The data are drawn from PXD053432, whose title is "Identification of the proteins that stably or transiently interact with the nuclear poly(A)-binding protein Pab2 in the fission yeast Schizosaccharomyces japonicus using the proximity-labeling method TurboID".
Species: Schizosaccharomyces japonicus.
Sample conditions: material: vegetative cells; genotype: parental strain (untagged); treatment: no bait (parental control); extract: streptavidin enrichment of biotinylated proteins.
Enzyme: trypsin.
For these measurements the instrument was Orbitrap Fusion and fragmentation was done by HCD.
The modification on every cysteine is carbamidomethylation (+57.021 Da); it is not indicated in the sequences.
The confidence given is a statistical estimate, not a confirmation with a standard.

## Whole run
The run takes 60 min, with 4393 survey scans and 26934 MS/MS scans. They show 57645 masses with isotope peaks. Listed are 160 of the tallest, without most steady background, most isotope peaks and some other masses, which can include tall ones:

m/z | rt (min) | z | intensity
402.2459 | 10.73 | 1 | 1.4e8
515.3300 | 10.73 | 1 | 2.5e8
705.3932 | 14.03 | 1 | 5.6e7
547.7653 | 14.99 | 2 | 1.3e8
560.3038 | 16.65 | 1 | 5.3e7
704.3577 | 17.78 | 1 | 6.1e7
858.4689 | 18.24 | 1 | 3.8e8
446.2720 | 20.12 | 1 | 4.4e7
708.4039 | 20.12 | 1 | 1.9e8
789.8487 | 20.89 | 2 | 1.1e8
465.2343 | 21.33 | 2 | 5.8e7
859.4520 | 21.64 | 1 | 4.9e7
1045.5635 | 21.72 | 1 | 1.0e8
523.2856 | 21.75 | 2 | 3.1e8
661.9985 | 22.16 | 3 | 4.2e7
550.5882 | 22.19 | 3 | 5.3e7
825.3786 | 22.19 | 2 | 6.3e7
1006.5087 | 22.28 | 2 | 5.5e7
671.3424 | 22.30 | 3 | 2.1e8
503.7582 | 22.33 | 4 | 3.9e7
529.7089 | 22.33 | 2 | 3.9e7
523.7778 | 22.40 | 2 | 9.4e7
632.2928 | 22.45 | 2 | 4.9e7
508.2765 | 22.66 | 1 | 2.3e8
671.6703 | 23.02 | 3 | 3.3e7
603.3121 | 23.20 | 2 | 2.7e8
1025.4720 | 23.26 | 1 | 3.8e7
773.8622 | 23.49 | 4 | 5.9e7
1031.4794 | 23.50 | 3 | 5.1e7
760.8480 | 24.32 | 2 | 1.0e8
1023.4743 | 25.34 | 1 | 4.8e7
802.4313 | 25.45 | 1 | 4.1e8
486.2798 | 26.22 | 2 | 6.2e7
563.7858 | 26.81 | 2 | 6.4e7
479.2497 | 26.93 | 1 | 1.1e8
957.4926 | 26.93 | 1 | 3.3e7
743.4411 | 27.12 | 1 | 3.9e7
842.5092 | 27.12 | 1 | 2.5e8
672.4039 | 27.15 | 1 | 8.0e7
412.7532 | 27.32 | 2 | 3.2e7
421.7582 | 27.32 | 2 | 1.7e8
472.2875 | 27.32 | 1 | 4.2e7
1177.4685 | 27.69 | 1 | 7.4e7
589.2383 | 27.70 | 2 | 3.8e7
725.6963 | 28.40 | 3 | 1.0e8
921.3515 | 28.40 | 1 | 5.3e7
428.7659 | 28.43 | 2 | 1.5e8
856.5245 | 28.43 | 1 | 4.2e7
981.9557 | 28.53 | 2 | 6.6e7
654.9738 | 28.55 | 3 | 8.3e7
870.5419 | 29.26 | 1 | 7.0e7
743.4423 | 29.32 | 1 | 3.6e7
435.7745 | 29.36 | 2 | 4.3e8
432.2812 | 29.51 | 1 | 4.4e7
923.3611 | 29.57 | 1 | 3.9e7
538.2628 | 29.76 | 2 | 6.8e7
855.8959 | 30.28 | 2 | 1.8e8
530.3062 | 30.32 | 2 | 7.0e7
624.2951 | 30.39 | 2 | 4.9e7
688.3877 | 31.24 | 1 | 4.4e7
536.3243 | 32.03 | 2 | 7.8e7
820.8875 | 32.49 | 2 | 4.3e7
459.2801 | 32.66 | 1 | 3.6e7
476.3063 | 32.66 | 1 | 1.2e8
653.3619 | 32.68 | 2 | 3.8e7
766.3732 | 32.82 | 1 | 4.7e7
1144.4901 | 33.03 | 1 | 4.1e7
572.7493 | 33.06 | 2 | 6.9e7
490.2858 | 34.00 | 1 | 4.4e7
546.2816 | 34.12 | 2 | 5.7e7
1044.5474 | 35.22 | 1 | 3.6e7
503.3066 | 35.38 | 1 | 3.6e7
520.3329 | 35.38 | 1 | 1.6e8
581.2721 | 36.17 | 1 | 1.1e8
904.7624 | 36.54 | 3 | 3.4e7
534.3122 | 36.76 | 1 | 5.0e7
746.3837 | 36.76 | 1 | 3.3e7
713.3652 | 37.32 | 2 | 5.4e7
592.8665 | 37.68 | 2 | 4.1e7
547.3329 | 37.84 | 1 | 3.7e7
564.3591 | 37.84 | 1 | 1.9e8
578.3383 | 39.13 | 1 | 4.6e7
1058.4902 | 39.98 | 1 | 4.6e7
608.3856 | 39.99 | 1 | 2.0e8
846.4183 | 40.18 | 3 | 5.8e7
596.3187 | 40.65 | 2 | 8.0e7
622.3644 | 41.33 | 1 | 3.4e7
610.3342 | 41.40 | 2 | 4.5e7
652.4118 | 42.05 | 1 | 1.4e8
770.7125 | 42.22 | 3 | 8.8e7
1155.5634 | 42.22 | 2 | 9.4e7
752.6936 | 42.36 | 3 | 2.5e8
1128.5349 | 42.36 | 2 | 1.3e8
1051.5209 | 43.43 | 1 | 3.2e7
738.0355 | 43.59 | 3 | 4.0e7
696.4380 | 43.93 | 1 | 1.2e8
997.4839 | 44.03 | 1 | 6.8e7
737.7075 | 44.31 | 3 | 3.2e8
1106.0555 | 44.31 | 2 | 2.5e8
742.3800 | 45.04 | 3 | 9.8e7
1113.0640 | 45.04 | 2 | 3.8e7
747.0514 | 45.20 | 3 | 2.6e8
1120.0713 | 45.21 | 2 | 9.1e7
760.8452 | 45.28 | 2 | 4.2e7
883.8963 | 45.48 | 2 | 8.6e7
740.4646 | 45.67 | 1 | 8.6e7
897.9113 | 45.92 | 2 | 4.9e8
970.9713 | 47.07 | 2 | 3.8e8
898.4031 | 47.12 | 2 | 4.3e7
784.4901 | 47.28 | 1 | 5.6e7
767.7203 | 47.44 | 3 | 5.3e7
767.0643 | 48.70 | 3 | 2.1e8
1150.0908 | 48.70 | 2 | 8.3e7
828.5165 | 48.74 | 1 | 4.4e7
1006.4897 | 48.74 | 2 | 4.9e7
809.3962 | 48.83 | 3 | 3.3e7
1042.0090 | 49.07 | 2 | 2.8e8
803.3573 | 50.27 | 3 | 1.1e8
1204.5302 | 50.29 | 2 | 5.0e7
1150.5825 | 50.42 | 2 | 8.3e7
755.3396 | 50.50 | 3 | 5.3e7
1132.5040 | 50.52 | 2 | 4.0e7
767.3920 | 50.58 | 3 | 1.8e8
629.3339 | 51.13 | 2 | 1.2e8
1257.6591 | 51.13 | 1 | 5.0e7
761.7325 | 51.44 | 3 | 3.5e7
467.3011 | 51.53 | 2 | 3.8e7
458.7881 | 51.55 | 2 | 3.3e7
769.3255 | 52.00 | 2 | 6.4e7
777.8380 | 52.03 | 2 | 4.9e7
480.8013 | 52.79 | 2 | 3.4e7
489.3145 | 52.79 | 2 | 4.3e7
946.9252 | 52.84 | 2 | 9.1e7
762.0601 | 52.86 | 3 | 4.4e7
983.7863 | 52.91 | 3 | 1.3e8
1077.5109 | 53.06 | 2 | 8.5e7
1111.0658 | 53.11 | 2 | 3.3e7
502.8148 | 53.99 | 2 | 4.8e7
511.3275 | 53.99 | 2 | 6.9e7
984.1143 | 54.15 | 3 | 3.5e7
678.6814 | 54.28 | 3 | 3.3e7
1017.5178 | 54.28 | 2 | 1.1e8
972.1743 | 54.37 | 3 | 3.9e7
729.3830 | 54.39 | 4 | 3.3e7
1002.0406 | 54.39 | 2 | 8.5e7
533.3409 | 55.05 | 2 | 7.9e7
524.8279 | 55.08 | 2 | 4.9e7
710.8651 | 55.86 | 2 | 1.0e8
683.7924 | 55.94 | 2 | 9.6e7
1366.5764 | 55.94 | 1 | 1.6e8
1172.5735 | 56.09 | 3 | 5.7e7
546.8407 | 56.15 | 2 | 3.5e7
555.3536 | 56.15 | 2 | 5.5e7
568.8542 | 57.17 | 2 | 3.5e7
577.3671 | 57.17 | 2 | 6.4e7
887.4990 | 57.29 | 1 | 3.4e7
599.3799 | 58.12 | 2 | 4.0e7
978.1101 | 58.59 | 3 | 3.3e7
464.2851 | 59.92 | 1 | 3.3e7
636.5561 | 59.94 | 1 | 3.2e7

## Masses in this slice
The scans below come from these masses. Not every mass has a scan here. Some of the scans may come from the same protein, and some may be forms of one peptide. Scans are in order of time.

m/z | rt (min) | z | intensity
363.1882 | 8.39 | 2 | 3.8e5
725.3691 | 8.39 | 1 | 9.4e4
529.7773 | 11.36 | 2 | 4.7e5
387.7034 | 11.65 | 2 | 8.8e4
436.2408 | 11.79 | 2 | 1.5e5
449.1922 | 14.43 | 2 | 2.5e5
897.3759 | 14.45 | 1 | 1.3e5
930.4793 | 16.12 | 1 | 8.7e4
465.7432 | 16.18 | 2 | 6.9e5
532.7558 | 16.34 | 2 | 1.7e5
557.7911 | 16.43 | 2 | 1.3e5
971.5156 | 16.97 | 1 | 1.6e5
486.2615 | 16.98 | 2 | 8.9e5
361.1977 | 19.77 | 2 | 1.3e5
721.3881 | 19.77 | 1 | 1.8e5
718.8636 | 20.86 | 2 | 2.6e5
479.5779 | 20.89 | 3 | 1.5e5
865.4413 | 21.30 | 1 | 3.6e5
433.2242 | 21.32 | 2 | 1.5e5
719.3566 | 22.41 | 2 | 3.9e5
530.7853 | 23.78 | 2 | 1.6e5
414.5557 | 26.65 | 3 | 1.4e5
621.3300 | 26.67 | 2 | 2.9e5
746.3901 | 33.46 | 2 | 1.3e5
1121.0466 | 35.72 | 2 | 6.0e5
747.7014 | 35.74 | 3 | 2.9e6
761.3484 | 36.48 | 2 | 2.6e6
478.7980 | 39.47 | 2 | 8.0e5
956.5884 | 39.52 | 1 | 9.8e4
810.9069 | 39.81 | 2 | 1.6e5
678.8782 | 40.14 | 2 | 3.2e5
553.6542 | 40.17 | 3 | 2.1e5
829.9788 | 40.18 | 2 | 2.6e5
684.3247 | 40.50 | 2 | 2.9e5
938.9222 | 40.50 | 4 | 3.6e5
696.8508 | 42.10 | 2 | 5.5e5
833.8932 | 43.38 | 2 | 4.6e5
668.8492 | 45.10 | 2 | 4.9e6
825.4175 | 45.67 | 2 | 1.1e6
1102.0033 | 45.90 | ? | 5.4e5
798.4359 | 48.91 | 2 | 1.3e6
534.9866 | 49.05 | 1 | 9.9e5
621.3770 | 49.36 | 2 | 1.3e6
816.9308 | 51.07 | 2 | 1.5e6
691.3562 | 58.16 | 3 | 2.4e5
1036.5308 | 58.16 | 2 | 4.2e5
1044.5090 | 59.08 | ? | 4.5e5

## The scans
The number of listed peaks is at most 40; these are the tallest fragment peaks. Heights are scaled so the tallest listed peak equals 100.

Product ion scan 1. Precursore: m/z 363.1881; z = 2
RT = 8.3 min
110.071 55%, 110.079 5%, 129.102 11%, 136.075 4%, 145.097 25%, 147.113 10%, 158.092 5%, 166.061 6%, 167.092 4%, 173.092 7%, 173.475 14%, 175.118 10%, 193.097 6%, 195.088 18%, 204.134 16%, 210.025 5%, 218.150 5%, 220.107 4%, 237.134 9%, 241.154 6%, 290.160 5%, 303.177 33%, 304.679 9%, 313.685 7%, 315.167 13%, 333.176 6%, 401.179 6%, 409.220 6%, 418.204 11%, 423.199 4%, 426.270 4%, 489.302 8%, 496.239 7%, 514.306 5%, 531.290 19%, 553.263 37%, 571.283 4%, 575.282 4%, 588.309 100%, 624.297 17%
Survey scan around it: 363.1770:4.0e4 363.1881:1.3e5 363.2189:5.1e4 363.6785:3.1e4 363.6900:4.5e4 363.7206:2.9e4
Marked peaks: 175.118 [y1], 303.177 [y3], 418.204 [y4], 531.290 [y5], 588.309 [y6], 195.088 [b2], 423.199 [b4], 158.092 [y1-NH3], 401.179 [y4-NH3], 571.283 [y6-NH3], 290.160 [b3-H2O], 167.092 [a2], 110.071 [H immonium]
Top hit: HGIDGAR
Conf.: 99%
From: Serine hydroxymethyltransferase (shm1, B6JYU6)

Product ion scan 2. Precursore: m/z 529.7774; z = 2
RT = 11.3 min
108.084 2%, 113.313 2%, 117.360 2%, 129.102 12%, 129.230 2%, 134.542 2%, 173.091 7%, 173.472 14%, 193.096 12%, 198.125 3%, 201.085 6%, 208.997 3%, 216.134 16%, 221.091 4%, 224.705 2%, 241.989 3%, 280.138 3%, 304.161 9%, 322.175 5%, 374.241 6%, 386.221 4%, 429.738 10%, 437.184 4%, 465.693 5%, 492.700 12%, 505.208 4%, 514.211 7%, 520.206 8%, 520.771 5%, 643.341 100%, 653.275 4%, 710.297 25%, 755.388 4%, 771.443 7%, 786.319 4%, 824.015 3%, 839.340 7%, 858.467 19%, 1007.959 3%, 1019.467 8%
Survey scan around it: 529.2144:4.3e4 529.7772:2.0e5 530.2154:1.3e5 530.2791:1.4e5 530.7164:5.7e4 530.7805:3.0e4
Marked peaks: 304.161 [y2], 643.341 [y5], 322.175 [y5++], 771.443 [y6], 386.221 [y6++], 858.467 [y7], 429.738 [y7++], 201.085 [b2], 755.388 [b7], 173.091 [a2], 520.771 [parent-H2O++], 198.125 [SK-H2O internal], 216.134 [SK internal]
Top hit: AESKPLEER
Conf.: 95%
From: Saccharopine dehydrogenase [NAD(+), L-lysine-forming] (lys3, B6K2C0)

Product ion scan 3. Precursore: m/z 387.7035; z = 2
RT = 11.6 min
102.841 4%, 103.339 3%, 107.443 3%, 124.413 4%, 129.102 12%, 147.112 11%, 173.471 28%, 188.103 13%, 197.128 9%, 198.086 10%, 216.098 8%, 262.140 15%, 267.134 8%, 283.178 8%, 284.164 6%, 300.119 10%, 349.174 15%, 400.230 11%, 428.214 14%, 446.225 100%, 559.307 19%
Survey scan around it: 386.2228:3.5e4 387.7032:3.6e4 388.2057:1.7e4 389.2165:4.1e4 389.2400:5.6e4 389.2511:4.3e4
Marked peaks: 147.112 [y1], 262.140 [y2], 349.174 [y3], 446.225 [y4], 559.307 [y5], 216.098 [b2], 129.102 [y1-H2O], 428.214 [y4-H2O], 198.086 [b2-H2O], 188.103 [a2], 300.119 [PSD internal]
Top hit: NTLPSDK
Conf.: 99%
From: Serine hydroxymethyltransferase (shm1, B6JYU6)

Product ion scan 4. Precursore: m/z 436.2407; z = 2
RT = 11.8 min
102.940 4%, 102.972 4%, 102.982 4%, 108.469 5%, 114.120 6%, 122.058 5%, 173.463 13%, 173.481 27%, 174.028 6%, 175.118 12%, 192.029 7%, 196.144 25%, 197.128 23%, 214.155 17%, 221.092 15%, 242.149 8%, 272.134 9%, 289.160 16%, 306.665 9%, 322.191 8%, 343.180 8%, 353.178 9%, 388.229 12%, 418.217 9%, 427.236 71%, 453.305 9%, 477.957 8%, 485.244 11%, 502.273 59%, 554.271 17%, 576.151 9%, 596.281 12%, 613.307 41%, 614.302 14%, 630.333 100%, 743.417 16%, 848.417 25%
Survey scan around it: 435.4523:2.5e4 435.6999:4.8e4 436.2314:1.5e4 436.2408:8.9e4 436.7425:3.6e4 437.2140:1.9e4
Marked peaks: 175.118 [y1], 289.160 [y2], 388.229 [y3], 502.273 [y4], 630.333 [y5], 743.417 [y6], 242.149 [b2], 272.134 [y2-NH3], 485.244 [y4-NH3], 613.307 [y5-NH3], 353.178 [b3-NH3], 214.155 [a2], 427.236 [parent-H2O++]
Top hit: QLQNVNR
Conf.: 99%
From: Saccharopine dehydrogenase [NAD(+), L-lysine-forming] (lys3, B6K2C0)

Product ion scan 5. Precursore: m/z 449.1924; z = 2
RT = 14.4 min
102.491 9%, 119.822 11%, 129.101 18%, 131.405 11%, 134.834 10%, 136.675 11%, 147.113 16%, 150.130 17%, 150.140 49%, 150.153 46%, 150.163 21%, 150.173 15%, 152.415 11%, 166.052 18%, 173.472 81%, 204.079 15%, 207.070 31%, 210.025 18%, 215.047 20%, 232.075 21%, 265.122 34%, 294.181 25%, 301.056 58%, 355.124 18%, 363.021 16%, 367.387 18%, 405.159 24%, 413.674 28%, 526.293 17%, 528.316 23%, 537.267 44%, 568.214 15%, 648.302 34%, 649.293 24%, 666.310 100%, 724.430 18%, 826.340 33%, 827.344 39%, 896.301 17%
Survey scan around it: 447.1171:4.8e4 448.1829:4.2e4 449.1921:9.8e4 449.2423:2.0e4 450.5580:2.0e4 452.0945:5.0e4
Marked peaks: 147.113 [y1], 294.181 [y2], 537.267 [y4], 666.310 [y5], 826.340 [y6], 413.674 [y6++], 232.075 [b2], 129.101 [y1-H2O], 648.302 [y5-H2O], 405.159 [y6-NH3++], 204.079 [a2]
Top hit: ACENEFK
Conf.: 90%
From: Serine hydroxymethyltransferase (shm1, B6JYU6)

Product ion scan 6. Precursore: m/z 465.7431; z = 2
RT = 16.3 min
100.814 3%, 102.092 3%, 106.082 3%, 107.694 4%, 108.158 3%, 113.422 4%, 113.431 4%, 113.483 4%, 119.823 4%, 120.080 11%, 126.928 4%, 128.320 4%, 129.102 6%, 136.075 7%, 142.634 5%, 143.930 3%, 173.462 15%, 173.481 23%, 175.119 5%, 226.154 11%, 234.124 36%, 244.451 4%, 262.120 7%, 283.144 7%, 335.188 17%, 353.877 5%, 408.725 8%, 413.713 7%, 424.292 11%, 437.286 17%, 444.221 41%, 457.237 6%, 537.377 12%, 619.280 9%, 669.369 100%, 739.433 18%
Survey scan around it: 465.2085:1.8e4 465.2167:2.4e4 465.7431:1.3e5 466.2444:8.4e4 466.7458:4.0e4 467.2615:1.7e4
Marked peaks: 175.119 [y1], 444.221 [y4], 669.369 [y6], 335.188 [y6++], 408.725 [y7++], 262.120 [b2], 234.124 [a2], 226.154 [PK internal], 120.080 [F immonium]
Top hit: NFPKPGDR
Conf.: 90%
From: peptidylprolyl isomerase (fkh1, B6K626)

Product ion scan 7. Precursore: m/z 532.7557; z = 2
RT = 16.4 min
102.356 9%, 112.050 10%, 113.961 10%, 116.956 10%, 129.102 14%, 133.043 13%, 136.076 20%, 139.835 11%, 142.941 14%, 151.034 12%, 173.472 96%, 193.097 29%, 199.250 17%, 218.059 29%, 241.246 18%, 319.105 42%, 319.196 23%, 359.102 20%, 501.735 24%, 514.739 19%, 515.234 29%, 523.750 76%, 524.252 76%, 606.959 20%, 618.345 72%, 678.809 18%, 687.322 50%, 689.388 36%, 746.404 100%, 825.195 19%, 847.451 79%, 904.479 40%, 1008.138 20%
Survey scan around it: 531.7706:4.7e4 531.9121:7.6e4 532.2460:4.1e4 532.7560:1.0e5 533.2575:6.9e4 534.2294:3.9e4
Marked peaks: 319.196 [y3], 618.345 [y6], 689.388 [y7], 746.404 [y8], 847.451 [y9], 904.479 [y10], 218.059 [b2], 319.105 [b3], 129.102 [y1-H2O], 133.043 [a1], 523.750 [parent-H2O++], 524.252 [parent-H2O++ isotope]
Top hit: CGTGAADLATK
Conf.: 99%
From: Saccharopine dehydrogenase [NAD(+), L-lysine-forming] (lys3, B6K2C0)

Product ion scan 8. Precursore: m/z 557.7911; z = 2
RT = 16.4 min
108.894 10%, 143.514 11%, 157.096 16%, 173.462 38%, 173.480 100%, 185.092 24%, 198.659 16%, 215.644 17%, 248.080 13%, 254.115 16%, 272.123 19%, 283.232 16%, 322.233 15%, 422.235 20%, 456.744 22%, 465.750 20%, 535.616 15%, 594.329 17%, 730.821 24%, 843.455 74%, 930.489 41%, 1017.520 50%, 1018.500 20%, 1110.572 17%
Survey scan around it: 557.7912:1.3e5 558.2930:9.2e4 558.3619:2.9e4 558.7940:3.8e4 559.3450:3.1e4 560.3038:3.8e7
Marked peaks: 843.455 [y8], 422.235 [y8++], 930.489 [y9], 465.750 [y9++], 1017.520 [y10], 185.092 [b2], 272.123 [b3], 456.744 [y9-H2O++], 254.115 [b3-H2O], 157.096 [a2]
Top hit: PSSPQSEAAIK
Conf.: 75%
From: Translation initiation factor eIF4G (tif471, B6JZC5), if the peptide is right

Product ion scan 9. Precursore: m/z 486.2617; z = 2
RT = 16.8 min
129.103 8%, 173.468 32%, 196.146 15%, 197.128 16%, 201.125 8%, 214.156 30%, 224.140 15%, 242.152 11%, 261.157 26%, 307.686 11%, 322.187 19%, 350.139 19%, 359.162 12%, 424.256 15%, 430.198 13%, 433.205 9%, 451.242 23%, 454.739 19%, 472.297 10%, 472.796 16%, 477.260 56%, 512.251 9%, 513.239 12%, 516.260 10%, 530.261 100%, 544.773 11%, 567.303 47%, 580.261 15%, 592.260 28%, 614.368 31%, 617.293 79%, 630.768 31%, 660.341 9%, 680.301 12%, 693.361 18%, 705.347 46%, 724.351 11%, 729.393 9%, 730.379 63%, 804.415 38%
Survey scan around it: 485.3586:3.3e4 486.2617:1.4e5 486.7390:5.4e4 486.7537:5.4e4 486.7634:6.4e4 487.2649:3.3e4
Marked peaks: 261.157 [y2], 433.205 [y4], 530.261 [y5], 617.293 [y6], 730.379 [y7], 242.152 [b2], 129.103 [y1-H2O], 359.162 [y3-NH3], 512.251 [y5-H2O], 513.239 [y5-NH3], 224.140 [b2-H2O], 424.256 [b4-H2O], 693.361 [b7-H2O], 214.156 [a2], 477.260 [parent-H2O++], 201.125 [IS internal]
Top hit: QIISPGDNK
Conf.: 99%
From: peptidylprolyl isomerase (fkh1, B6K626)

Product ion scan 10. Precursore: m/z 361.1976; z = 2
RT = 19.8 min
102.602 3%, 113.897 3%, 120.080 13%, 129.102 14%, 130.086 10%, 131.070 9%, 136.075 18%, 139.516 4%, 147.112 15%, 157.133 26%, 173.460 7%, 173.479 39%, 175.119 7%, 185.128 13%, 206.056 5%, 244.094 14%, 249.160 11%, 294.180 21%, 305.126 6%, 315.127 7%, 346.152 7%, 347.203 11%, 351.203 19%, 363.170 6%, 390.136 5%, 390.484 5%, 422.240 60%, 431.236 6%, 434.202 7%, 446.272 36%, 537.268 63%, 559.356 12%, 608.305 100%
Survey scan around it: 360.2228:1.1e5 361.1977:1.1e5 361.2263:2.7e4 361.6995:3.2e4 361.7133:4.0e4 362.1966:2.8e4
Marked peaks: 147.112 [y1], 294.180 [y2], 351.203 [y3], 422.240 [y4], 537.268 [y5], 608.305 [y6], 185.128 [b2], 129.102 [y1-H2O], 130.086 [y1-NH3], 157.133 [a2], 244.094 [DAG internal], 315.127 [ADAG internal], 120.080 [F immonium]
Top hit: LADAGFK
Conf.: 99%
From: Saccharopine dehydrogenase [NAD(+), L-lysine-forming] (lys3, B6K2C0)

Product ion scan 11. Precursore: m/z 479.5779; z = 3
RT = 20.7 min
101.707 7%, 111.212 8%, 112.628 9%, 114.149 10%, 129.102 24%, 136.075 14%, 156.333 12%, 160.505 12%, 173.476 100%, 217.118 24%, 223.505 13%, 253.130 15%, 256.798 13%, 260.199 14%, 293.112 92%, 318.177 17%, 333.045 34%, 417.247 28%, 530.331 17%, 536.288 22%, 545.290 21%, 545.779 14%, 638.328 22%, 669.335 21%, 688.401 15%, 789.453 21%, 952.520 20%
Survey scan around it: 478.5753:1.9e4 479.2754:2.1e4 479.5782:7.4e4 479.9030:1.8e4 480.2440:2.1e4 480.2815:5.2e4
Marked peaks: 318.177 [y3], 417.247 [y4], 530.331 [y5], 688.401 [y7], 789.453 [y8], 952.520 [y9], 545.290 [y10++], 669.335 [y12++], 129.102 [y1-H2O], 536.288 [y10-H2O++], 136.075 [Y immonium]
Top hit: VTM(+15.99)HYTGTLVNGK
Conf.: 99%
From: peptidylprolyl isomerase (fkh1, B6K626)

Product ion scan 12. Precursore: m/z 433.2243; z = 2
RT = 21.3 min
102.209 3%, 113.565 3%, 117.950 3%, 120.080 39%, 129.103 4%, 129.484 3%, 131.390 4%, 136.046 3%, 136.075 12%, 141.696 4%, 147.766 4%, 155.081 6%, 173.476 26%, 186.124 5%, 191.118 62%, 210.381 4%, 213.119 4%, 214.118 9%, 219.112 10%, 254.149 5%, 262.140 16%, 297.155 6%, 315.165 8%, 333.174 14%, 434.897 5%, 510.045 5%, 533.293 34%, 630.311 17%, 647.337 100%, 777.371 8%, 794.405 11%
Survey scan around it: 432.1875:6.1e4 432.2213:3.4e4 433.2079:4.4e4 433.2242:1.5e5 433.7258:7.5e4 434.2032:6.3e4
Marked peaks: 262.140 [y2], 333.174 [y3], 533.293 [y5], 647.337 [y6], 794.405 [y7], 219.112 [b2], 129.103 [y1-H2O], 315.165 [y3-H2O], 630.311 [y6-NH3], 777.371 [y7-NH3], 191.118 [a2], 186.124 [NV-CO internal], 214.118 [NV internal], 120.080 [F immonium]
Top hit: AFNVTADK
Conf.: 99%
From: Serine hydroxymethyltransferase (shm1, B6JYU6)

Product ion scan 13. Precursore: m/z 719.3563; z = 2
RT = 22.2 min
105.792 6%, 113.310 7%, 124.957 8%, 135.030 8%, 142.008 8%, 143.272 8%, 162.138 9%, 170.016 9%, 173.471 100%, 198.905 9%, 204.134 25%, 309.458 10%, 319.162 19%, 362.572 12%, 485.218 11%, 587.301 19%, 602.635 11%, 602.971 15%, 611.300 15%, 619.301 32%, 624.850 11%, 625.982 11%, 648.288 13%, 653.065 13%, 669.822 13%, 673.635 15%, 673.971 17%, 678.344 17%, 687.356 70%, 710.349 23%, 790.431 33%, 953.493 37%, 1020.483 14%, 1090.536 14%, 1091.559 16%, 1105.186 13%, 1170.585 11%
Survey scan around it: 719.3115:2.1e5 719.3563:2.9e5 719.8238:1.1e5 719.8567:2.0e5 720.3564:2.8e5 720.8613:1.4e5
Against scan 11, the neutral mass is about 0.99 Da heavier. Moved by the same mass, divided by the ion's charge: that scan's y3 to 319.162, y8 to 790.431, y9 to 953.493, y12++ to 669.822.
Marked peaks: 204.134 [y2], 319.162 [y3], 790.431 [y8], 953.493 [y9], 619.301 [y11++], 669.822 [y12++], 485.218 [b4], 648.288 [b5], 1020.483 [b9], 587.301 [y11-CH4SO++], 1170.585 [b11-CH4SO], 687.356 [parent-CH4SO++], 710.349 [parent-H2O++]
Top hit: VTM(+15.99)HYTGTLVN(+0.98)GK
Conf.: 98%
From: peptidylprolyl isomerase (fkh1, B6K626)

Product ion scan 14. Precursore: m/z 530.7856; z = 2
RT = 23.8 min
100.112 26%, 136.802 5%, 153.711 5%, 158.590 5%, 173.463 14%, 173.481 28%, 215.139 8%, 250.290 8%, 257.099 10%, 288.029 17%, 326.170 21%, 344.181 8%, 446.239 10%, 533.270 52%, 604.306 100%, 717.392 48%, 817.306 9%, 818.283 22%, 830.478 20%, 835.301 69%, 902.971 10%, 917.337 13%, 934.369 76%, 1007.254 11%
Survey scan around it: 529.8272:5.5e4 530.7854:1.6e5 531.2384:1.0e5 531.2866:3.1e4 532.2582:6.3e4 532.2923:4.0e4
Marked peaks: 446.239 [y4], 533.270 [y5], 604.306 [y6], 717.392 [y7], 830.478 [y8], 344.181 [b3], 326.170 [b3-H2O], 215.139 [TL internal]
Top hit: ETLLASSPSR
Conf.: 99%
From: Translation initiation factor eIF4G (tif471, B6JZC5)

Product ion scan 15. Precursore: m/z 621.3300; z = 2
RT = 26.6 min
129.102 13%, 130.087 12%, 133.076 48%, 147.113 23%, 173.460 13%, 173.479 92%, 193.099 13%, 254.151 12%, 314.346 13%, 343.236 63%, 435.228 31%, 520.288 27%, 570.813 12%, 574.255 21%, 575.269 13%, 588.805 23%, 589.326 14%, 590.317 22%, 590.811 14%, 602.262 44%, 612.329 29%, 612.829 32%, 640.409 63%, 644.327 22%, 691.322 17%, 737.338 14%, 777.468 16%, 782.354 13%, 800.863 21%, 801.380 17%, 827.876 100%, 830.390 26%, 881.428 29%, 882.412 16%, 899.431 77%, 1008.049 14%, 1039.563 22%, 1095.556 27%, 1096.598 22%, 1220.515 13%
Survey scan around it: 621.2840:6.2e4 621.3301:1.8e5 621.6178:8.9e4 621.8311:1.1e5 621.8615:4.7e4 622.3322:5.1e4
Marked peaks: 147.113 [y1], 343.236 [y3], 640.409 [y6], 777.468 [y7], 1039.563 [y9], 520.288 [y9++], 570.813 [y10++], 602.262 [b5], 899.431 [b8], 1095.556 [b10], 129.102 [y1-H2O], 130.087 [y1-NH3], 782.354 [b7-H2O], 881.428 [b8-H2O], 612.329 [parent-H2O++], 612.829 [parent-NH3++]
Top hit: TTFDHPTVPVK
Conf.: 99%
From: Saccharopine dehydrogenase [NAD(+), L-lysine-forming] (lys3, B6K2C0)

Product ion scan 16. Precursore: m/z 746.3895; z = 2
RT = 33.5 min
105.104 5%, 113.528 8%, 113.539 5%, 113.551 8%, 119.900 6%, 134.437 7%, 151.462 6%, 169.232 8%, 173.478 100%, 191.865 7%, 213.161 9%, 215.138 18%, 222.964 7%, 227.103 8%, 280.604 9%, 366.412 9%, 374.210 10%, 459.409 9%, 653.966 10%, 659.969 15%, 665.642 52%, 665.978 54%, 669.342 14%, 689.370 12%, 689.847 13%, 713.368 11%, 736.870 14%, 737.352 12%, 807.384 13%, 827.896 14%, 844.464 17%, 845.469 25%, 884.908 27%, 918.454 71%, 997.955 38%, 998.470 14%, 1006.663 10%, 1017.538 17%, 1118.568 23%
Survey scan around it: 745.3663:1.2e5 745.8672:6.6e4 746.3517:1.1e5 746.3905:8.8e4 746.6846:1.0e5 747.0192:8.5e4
Marked peaks: 918.454 [y9], 1118.568 [y11], 689.847 [y13++], 374.210 [b3]
Top hit: LLM(+15.99)TVGANIDATEK
Conf.: 90%
From: Translation initiation factor eIF4G (tif471, B6JZC5)

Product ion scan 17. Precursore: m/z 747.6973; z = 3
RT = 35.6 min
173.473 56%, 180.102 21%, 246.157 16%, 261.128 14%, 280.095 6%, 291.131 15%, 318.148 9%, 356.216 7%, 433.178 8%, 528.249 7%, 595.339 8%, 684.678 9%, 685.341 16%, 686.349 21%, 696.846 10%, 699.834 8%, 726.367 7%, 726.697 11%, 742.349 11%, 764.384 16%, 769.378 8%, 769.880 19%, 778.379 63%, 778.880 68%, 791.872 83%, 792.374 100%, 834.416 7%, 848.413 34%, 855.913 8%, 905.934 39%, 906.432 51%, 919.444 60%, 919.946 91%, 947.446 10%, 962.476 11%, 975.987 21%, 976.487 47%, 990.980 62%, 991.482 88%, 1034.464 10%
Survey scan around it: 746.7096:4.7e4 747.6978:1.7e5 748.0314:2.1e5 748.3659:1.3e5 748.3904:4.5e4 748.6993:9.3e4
Marked peaks: 246.157 [y2], 947.446 [y8], 1034.464 [y9], 699.834 [y13++], 791.872 [y15++], 848.413 [y16++], 905.934 [y17++], 962.476 [y18++], 990.980 [y19++], 261.128 [b2], 318.148 [b3], 792.374 [y7-H2O], 528.249 [b5-H2O], 726.367 [parent-CH4SO+++], 433.178 [M(+15.99)GLD internal], 726.697 [parent-CH4SO+++ isotope], 906.432 [y17++ isotope], 991.482 [y19++ isotope]
Top hit: LM(+15.99)GLDLPSGGHLSHGYQTDAR
Conf.: 90%
From: Serine hydroxymethyltransferase (shm1, B6JYU6)

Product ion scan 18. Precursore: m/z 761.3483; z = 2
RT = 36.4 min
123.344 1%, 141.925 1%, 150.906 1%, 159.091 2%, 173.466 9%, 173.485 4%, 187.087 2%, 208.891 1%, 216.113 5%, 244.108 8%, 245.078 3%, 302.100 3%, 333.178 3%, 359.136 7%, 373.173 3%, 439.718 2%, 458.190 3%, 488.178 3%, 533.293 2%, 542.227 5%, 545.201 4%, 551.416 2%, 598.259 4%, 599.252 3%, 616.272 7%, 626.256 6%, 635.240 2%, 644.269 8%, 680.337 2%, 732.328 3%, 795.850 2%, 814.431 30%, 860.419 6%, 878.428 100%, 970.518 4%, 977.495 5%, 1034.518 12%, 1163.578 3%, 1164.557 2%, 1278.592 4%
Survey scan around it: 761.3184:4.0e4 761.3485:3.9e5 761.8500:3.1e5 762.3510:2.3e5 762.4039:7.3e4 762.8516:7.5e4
Marked peaks: 333.178 [y3], 533.293 [y5], 680.337 [y6], 878.428 [y8], 439.718 [y8++], 977.495 [y9], 1034.518 [y10], 1278.592 [y12], 244.108 [b2], 359.136 [b3], 488.178 [b4], 545.201 [b5], 644.269 [b6], 814.431 [y8-CH4SO], 860.419 [y8-H2O], 970.518 [y10-CH4SO], 626.256 [b6-H2O], 216.113 [a2], 616.272 [a6], 245.078 [DE internal], 302.100 [DEG internal], 159.091 [W immonium]
Top hit: GWDEGVPTM(+15.99)SLGEK
Conf.: 99%
From: peptidylprolyl isomerase (fkh1, B6K626)

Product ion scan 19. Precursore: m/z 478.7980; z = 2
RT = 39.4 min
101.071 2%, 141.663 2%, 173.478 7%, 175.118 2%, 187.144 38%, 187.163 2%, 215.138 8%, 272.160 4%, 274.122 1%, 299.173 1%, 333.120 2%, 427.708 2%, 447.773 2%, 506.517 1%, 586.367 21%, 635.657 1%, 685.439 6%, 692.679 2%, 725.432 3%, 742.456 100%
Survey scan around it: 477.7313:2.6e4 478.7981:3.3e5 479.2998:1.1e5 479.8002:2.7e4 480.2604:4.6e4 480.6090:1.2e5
Marked peaks: 175.118 [y1], 586.367 [y5], 685.439 [y6], 742.456 [y7], 215.138 [b2], 272.160 [b3], 725.432 [y7-NH3], 187.144 [a2], 299.173 [GQL internal], 101.071 [Q immonium]
Top hit: TIGVGQLIR
Conf.: 99%
From: peptidylprolyl isomerase (fkh1, B6K626)

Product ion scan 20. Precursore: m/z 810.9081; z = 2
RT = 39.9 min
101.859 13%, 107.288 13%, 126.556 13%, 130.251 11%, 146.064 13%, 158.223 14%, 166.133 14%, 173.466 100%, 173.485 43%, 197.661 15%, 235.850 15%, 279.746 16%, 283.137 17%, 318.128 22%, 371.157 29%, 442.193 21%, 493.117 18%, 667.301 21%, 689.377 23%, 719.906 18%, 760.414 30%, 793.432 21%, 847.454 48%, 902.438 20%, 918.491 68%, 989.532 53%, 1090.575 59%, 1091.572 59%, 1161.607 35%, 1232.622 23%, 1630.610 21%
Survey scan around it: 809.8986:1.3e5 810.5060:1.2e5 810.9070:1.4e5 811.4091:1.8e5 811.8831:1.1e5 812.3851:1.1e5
Marked peaks: 689.377 [y7], 760.414 [y8], 847.454 [y9], 918.491 [y10], 989.532 [y11], 1090.575 [y12], 1161.607 [y13], 318.128 [b3], 371.157 [b4-H2O], 442.193 [b5-H2O], 1091.572 [y12 isotope]
Top hit: SETAAATAASAAEAAVTK
Conf.: 90%
From: Translation initiation factor eIF4G (tif471, B6JZC5)

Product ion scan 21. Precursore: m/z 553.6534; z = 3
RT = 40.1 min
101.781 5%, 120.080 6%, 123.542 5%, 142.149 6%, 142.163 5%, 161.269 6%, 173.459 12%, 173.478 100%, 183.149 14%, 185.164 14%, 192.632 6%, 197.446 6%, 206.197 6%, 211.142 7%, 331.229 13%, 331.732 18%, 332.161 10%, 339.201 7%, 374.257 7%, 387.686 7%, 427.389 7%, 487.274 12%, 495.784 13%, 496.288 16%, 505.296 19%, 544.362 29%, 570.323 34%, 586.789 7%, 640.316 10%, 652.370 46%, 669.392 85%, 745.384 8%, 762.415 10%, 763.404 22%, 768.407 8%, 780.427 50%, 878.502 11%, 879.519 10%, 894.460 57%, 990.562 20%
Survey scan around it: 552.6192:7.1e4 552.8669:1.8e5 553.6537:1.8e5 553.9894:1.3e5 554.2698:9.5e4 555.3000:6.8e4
Marked peaks: 505.296 [y5], 652.370 [y6], 780.427 [y7], 990.562 [y9], 495.784 [y9++], 570.323 [b6], 669.392 [b7], 879.519 [b9], 762.415 [y7-H2O], 763.404 [y7-NH3], 487.274 [y9-NH3++], 183.149 [PI-CO internal], 211.142 [PI internal], 339.201 [PIQ internal], 120.080 [F immonium], 496.288 [y9++ isotope]
Top hit: KPAVSSVPIQFGSITK
Conf.: 90%
From: Translation initiation factor eIF4G (tif471, B6JZC5)

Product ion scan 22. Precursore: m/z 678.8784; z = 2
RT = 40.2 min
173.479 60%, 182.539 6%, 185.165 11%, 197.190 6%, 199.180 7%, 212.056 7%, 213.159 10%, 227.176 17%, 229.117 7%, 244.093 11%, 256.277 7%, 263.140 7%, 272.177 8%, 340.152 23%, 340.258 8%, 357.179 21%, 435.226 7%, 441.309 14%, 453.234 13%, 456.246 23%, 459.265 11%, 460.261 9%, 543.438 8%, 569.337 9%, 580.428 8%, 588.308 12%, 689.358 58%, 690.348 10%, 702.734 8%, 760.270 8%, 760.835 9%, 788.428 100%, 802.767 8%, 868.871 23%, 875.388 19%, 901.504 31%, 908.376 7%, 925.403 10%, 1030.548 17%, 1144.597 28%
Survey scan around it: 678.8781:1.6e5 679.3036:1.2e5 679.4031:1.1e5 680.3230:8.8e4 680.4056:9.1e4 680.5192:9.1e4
Marked peaks: 459.265 [y5], 588.308 [y6], 689.358 [y7], 788.428 [y8], 901.504 [y9], 1030.548 [y10], 1144.597 [y11], 213.159 [b2], 456.246 [b4], 569.337 [b5], 185.165 [a2], 244.093 [NE internal], 357.179 [LNE internal]
Top hit: VLNEIVTEAAAAR
Conf.: 99%
From: serine C-palmitoyltransferase (lcb1, B6K650)

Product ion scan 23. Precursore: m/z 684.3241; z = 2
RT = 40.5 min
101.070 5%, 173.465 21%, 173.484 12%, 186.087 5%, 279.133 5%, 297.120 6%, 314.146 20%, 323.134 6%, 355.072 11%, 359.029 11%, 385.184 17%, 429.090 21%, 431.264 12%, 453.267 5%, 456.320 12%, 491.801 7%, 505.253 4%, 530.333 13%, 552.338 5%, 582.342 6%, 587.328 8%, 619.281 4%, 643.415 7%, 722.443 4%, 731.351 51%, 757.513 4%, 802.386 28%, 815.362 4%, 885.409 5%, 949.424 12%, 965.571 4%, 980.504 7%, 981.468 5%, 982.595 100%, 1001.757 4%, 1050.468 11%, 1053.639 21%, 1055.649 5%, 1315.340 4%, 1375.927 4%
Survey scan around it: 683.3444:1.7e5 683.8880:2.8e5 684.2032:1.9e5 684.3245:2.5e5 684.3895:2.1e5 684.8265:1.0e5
Marked peaks: 505.253 [y4], 731.351 [y6], 802.386 [y7], 949.424 [y8], 1050.468 [y9]
Top hit: LGFTM(+15.99)APEGSWR
Conf.: 90%
From: Saccharopine dehydrogenase [NAD(+), L-lysine-forming] (lys3, B6K2C0)
Apparently also in the isolation window: ANQAPELIVGLNK [z=2] - 186.087 [b2], 314.146 [b3], 385.184 [b4], 431.264 [y4], 530.333 [y5], 643.415 [y6], 982.595 [y9], 1053.639 [y10]

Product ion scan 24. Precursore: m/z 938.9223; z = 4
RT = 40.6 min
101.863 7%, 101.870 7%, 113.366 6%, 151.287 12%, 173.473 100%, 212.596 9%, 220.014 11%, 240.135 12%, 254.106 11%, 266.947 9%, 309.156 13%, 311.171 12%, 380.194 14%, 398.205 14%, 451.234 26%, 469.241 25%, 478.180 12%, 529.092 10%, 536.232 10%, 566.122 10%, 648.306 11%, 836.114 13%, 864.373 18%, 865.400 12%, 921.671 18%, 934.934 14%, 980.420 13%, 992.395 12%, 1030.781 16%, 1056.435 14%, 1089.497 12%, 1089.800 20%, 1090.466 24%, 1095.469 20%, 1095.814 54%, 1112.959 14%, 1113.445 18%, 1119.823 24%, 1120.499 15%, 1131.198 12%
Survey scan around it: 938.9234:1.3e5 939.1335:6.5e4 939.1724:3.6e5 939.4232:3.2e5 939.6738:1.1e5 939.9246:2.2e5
Marked peaks: 648.306 [y6], 864.373 [y8], 1112.959 [y20++], 1095.469 [y30+++], 240.135 [b3], 311.171 [b4], 398.205 [b5], 469.241 [b6], 380.194 [b5-H2O], 451.234 [b6-H2O]
Top hit: APAASAPVTTANSFELLEEQDHDAGNHDSEGNSSQR
Conf.: 60%
From: Translation initiation factor eIF4G (tif471, B6JZC5), if the peptide is right

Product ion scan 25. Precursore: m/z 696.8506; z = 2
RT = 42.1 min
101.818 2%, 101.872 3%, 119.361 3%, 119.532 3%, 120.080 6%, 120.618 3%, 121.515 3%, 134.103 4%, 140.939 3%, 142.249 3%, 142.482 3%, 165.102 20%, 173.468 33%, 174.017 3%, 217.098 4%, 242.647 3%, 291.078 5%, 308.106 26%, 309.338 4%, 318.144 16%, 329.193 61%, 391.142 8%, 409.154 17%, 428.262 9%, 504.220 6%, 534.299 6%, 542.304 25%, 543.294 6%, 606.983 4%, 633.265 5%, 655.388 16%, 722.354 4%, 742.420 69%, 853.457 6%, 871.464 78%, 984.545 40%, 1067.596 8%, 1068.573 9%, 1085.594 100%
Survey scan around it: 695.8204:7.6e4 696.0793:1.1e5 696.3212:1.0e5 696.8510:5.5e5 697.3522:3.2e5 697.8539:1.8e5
Marked peaks: 329.193 [y3], 428.262 [y4], 542.304 [y5], 655.388 [y6], 742.420 [y7], 871.464 [y8], 984.545 [y9], 1085.594 [y10], 308.106 [b2], 409.154 [b3], 853.457 [y8-H2O], 1068.573 [y10-NH3], 534.299 [y10-H2O++], 391.142 [b3-H2O], 633.265 [b5-H2O], 120.080 [F immonium]
Top hit: FCTLESLNVPGR
Conf.: 99%
From: Saccharopine dehydrogenase [NAD(+), L-lysine-forming] (lys3, B6K2C0)

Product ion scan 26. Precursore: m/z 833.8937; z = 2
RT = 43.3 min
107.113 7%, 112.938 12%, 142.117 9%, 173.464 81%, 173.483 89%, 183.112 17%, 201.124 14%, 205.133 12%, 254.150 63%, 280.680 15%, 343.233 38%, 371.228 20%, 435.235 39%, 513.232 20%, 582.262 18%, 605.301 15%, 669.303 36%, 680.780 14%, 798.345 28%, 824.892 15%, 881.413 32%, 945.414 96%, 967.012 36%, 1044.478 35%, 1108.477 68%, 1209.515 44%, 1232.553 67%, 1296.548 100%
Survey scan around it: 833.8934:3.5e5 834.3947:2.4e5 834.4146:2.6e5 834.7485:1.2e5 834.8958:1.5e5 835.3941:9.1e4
Marked peaks: 435.235 [y3], 582.262 [y4], 669.303 [y5], 798.345 [y6], 945.414 [y7], 1108.477 [y8], 1209.515 [y9], 1296.548 [y10], 201.124 [b2], 371.228 [b4], 1232.553 [b11], 605.301 [y5-CH4SO], 881.413 [y7-CH4SO], 1044.478 [y8-CH4SO], 183.112 [b2-H2O], 254.150 [b3-H2O], 343.233 [a4], 824.892 [parent-H2O++]
Top hit: ISAVSTYFESM(+15.99)PYR
Conf.: 99%
From: Serine hydroxymethyltransferase (shm1, B6JYU6)

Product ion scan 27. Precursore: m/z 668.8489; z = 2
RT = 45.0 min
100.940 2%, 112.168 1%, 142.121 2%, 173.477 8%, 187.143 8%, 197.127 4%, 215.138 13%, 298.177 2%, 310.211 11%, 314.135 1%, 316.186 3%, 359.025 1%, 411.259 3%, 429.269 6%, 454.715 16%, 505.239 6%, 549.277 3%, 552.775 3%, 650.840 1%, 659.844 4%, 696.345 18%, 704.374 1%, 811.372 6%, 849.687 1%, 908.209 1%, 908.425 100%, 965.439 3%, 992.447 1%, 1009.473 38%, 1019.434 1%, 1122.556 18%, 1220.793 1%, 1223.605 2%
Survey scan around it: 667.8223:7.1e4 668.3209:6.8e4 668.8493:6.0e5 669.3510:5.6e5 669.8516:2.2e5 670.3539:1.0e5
Marked peaks: 549.277 [y5], 696.345 [y6], 811.372 [y7], 908.425 [y8], 454.715 [y8++], 1009.473 [y9], 505.239 [y9++], 1122.556 [y10], 1223.605 [y11], 215.138 [b2], 429.269 [b4], 992.447 [y9-NH3], 552.775 [y10-H2O++], 197.127 [b2-H2O], 310.211 [b3-H2O], 411.259 [b4-H2O], 187.143 [a2], 659.844 [parent-H2O++], 298.177 [TIT-H2O internal], 314.135 [TPD internal], 316.186 [TIT internal]
Top hit: LTITPDFGYGPR
Conf.: 99%
From: peptidylprolyl isomerase (fkh1, B6K626)

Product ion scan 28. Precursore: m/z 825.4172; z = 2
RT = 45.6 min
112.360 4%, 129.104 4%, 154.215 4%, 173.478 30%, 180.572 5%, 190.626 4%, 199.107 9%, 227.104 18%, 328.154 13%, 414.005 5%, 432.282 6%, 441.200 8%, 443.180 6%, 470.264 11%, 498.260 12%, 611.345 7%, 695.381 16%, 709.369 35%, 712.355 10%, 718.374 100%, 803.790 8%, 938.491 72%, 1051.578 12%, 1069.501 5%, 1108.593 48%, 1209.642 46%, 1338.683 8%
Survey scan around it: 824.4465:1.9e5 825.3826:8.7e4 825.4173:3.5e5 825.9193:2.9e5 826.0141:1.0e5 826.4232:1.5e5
Marked peaks: 432.282 [y4], 938.491 [y8], 1051.578 [y9], 1108.593 [y10], 1209.642 [y11], 1338.683 [y12], 718.374 [y13++], 441.200 [b4], 712.355 [b7], 129.104 [y1-H2O], 709.369 [y13-H2O++], 199.107 [PE-CO internal], 227.104 [PE internal], 328.154 [PET internal], 443.180 [DPET internal], 498.260 [PETGI internal], 611.345 [PETGII internal]
Top hit: VDPETGIIDYDTLAK
Conf.: 99%
From: Serine hydroxymethyltransferase (shm1, B6JYU6)

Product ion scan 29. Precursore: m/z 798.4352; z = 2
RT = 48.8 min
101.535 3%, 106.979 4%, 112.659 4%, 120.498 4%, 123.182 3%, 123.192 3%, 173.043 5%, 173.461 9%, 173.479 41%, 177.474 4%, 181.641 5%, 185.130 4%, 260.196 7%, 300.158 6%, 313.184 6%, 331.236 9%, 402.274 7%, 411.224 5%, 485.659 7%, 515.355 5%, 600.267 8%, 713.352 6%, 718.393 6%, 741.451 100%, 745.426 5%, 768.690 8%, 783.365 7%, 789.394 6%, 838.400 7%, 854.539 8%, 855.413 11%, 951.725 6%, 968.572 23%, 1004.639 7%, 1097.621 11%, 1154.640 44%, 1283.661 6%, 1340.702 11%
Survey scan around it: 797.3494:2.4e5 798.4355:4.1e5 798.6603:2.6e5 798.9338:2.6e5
Marked peaks: 260.196 [y2], 331.236 [y3], 402.274 [y4], 515.355 [y5], 741.451 [y7], 854.539 [y8], 968.572 [y9], 1097.621 [y10], 1154.640 [y11], 1283.661 [y12], 1340.702 [y13], 313.184 [b4], 855.413 [b9], 718.393 [y14-H2O++], 838.400 [b9-NH3], 185.130 [AL internal], 300.158 [LGE internal], 411.224 [PELA internal]
Top hit: AALGEGENIPELAALK
Conf.: 99%
From: Serine hydroxymethyltransferase (shm1, B6JYU6)

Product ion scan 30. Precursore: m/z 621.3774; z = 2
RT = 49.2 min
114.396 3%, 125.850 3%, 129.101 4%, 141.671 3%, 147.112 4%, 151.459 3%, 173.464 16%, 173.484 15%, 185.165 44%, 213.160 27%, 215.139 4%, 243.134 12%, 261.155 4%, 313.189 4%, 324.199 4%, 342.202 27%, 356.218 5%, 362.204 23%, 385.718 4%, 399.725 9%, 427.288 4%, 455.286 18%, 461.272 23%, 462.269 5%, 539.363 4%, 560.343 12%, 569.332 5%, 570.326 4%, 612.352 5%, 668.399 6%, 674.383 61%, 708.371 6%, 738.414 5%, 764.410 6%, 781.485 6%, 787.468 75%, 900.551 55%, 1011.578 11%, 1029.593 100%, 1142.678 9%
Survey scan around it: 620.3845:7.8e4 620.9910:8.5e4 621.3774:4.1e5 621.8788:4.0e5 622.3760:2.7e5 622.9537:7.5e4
Marked peaks: 147.112 [y1], 261.155 [y2], 362.204 [y3], 461.272 [y4], 560.343 [y5], 674.383 [y6], 787.468 [y7], 900.551 [y8], 1029.593 [y9], 1142.678 [y10], 213.160 [b2], 342.202 [b3], 455.286 [b4], 781.485 [b7], 129.101 [y1-H2O], 1011.578 [y9-H2O], 185.165 [a2], 215.139 [LE-CO internal], 243.134 [LE internal], 313.189 [NVV internal], 356.218 [LEL internal]
Top hit: VLELINVVTNK
Conf.: 99%
From: Serine hydroxymethyltransferase (shm1, B6JYU6)

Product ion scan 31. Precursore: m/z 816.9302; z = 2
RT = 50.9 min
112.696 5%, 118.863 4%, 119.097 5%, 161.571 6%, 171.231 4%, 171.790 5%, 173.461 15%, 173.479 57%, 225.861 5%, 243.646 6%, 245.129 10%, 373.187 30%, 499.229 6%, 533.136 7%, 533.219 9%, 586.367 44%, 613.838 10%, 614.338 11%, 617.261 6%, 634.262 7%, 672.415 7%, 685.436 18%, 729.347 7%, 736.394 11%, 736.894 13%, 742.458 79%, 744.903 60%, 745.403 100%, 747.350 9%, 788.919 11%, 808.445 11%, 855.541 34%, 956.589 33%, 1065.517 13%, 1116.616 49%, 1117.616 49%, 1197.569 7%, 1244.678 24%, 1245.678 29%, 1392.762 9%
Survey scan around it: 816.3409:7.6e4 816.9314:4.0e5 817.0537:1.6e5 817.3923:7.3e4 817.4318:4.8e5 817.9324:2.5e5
Compared with scan 19, this peptide measures about 676.26 Da heavier. Recurring here: scan 19's y5, y6 and y7.
Marked peaks: 586.367 [y5], 685.436 [y6], 742.458 [y7], 855.541 [y8], 956.589 [y9], 1116.616 [y10], 1244.678 [y11], 744.903 [y13++], 613.838 [y11-H2O++], 736.394 [y13-NH3++], 499.229 [b5-H2O], 245.129 [PF internal], 373.187 [PFQ internal], 533.219 [PFQC internal], 634.262 [PFQCT internal], 747.350 [PFQCTI internal], 614.338 [y11-H2O++ isotope], 736.894 [y13-NH3++ isotope], 745.403 [y13++ isotope], 1117.616 [y10 isotope], 1245.678 [y11 isotope]
Top hit: GSPFQCTIGVGQLIR
Conf.: 99%
From: peptidylprolyl isomerase (fkh1, B6K626)

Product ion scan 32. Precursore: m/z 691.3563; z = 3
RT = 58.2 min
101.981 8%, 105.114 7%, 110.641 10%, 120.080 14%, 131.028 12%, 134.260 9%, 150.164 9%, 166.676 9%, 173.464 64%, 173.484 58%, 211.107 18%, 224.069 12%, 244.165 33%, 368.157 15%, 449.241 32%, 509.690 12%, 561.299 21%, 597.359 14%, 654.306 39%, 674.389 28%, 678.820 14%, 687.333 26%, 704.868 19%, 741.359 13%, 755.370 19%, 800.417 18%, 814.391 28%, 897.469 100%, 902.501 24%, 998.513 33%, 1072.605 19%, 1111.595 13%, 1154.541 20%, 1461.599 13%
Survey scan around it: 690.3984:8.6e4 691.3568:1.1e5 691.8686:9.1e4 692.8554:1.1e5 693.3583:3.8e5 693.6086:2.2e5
Marked peaks: 244.165 [y2], 687.333 [y6], 800.417 [y7], 897.469 [y8], 449.241 [y8++], 998.513 [y9], 1111.595 [y10], 814.391 [b7], 211.107 [b2-H2O], 654.306 [PLAEQD internal], 120.080 [F immonium]
Top hit: (+42.01)-SVTNEQLFLTPLAEQDPK
Conf.: 90%
From: Serine hydroxymethyltransferase (shm1, B6JYU6)

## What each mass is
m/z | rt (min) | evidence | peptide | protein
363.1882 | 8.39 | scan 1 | HGIDGAR | shm1
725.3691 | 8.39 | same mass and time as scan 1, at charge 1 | HGIDGAR | shm1
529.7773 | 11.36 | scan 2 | AESKPLEER | lys3
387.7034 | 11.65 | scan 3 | NTLPSDK | shm1
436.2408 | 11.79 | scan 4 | QLQNVNR | lys3
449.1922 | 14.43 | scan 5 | ACENEFK | shm1
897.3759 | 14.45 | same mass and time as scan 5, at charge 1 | ACENEFK | shm1
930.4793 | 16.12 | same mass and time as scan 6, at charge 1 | NFPKPGDR | fkh1
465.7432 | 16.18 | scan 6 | NFPKPGDR | fkh1
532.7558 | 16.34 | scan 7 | CGTGAADLATK | lys3
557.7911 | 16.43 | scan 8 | PSSPQSEAAIK (uncertain) | tif471, if the peptide is right
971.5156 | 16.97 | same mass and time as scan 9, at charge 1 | QIISPGDNK | fkh1
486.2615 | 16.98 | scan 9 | QIISPGDNK | fkh1
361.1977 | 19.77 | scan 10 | LADAGFK | lys3
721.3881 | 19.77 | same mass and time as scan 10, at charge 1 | LADAGFK | lys3
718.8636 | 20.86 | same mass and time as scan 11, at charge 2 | VTM(+15.99)HYTGTLVNGK | fkh1
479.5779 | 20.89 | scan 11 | VTM(+15.99)HYTGTLVNGK | fkh1
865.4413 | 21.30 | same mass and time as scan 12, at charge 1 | AFNVTADK | shm1
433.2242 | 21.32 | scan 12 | AFNVTADK | shm1
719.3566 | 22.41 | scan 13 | VTM(+15.99)HYTGTLVN(+0.98)GK | fkh1
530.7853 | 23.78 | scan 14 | ETLLASSPSR | tif471
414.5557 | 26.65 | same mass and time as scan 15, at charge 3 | TTFDHPTVPVK | lys3
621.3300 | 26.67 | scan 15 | TTFDHPTVPVK | lys3
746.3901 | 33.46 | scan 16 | LLM(+15.99)TVGANIDATEK | tif471
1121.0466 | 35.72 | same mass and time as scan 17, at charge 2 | LM(+15.99)GLDLPSGGHLSHGYQTDAR | shm1
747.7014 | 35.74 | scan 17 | LM(+15.99)GLDLPSGGHLSHGYQTDAR | shm1
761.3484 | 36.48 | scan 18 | GWDEGVPTM(+15.99)SLGEK | fkh1
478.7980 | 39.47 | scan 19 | TIGVGQLIR | fkh1
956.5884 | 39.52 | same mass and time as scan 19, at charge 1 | TIGVGQLIR | fkh1
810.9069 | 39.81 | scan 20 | SETAAATAASAAEAAVTK | tif471
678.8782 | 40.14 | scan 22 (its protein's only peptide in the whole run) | VLNEIVTEAAAAR | lcb1 (rests on one peptide)
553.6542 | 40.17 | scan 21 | KPAVSSVPIQFGSITK | tif471
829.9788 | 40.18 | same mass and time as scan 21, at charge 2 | KPAVSSVPIQFGSITK | tif471
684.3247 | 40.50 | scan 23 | LGFTM(+15.99)APEGSWR | lys3
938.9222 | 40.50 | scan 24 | APAASAPVTTANSFELLEEQDHDAGNHDSEGNSSQR (uncertain) | tif471, if the peptide is right
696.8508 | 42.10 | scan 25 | FCTLESLNVPGR | lys3
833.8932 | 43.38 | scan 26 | ISAVSTYFESM(+15.99)PYR | shm1
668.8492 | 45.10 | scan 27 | LTITPDFGYGPR | fkh1
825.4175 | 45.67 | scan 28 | VDPETGIIDYDTLAK | shm1
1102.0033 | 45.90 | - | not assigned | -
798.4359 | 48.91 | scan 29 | AALGEGENIPELAALK | shm1
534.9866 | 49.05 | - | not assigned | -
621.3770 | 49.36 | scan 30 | VLELINVVTNK | shm1
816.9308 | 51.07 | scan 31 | GSPFQCTIGVGQLIR | fkh1
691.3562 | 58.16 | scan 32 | (+42.01)-SVTNEQLFLTPLAEQDPK | shm1
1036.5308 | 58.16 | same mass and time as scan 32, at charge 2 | (+42.01)-SVTNEQLFLTPLAEQDPK | shm1
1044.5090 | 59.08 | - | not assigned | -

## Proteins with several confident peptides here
- Scans 1, 3, 5, 12, 17, 26, 28, 29, 30 and 32: 10 peptides of Serine hydroxymethyltransferase (shm1, B6JYU6). These scans cover residues 2-19, 90-97, 125-145, 147-175, 323-329, 353-359, 363-380 and 438-453 of its 467 residues.
- Scans 2, 4, 7, 10, 15, 23 and 25: 7 peptides of Saccharopine dehydrogenase [NAD(+), L-lysine-forming] (lys3, B6K2C0). These scans cover residues 10-18, 29-35, 54-65, 204-214, 258-269, 295-305 and 343-349 of its 367 residues.
- Scans 6, 9, 11, 13, 18, 19, 27 and 31: 7 peptides of peptidylprolyl isomerase (fkh1, B6K626). These scans cover residues 6-35, 44-72 and 75-86 of its 112 residues.
- Scans 14, 16, 20 and 21: 4 peptides of Translation initiation factor eIF4G (tif471, B6JZC5). These scans cover residues 99-114, 626-643, 672-681 and 1085-1098 of its 1299 residues. Scans 8 and 24 may belong here too.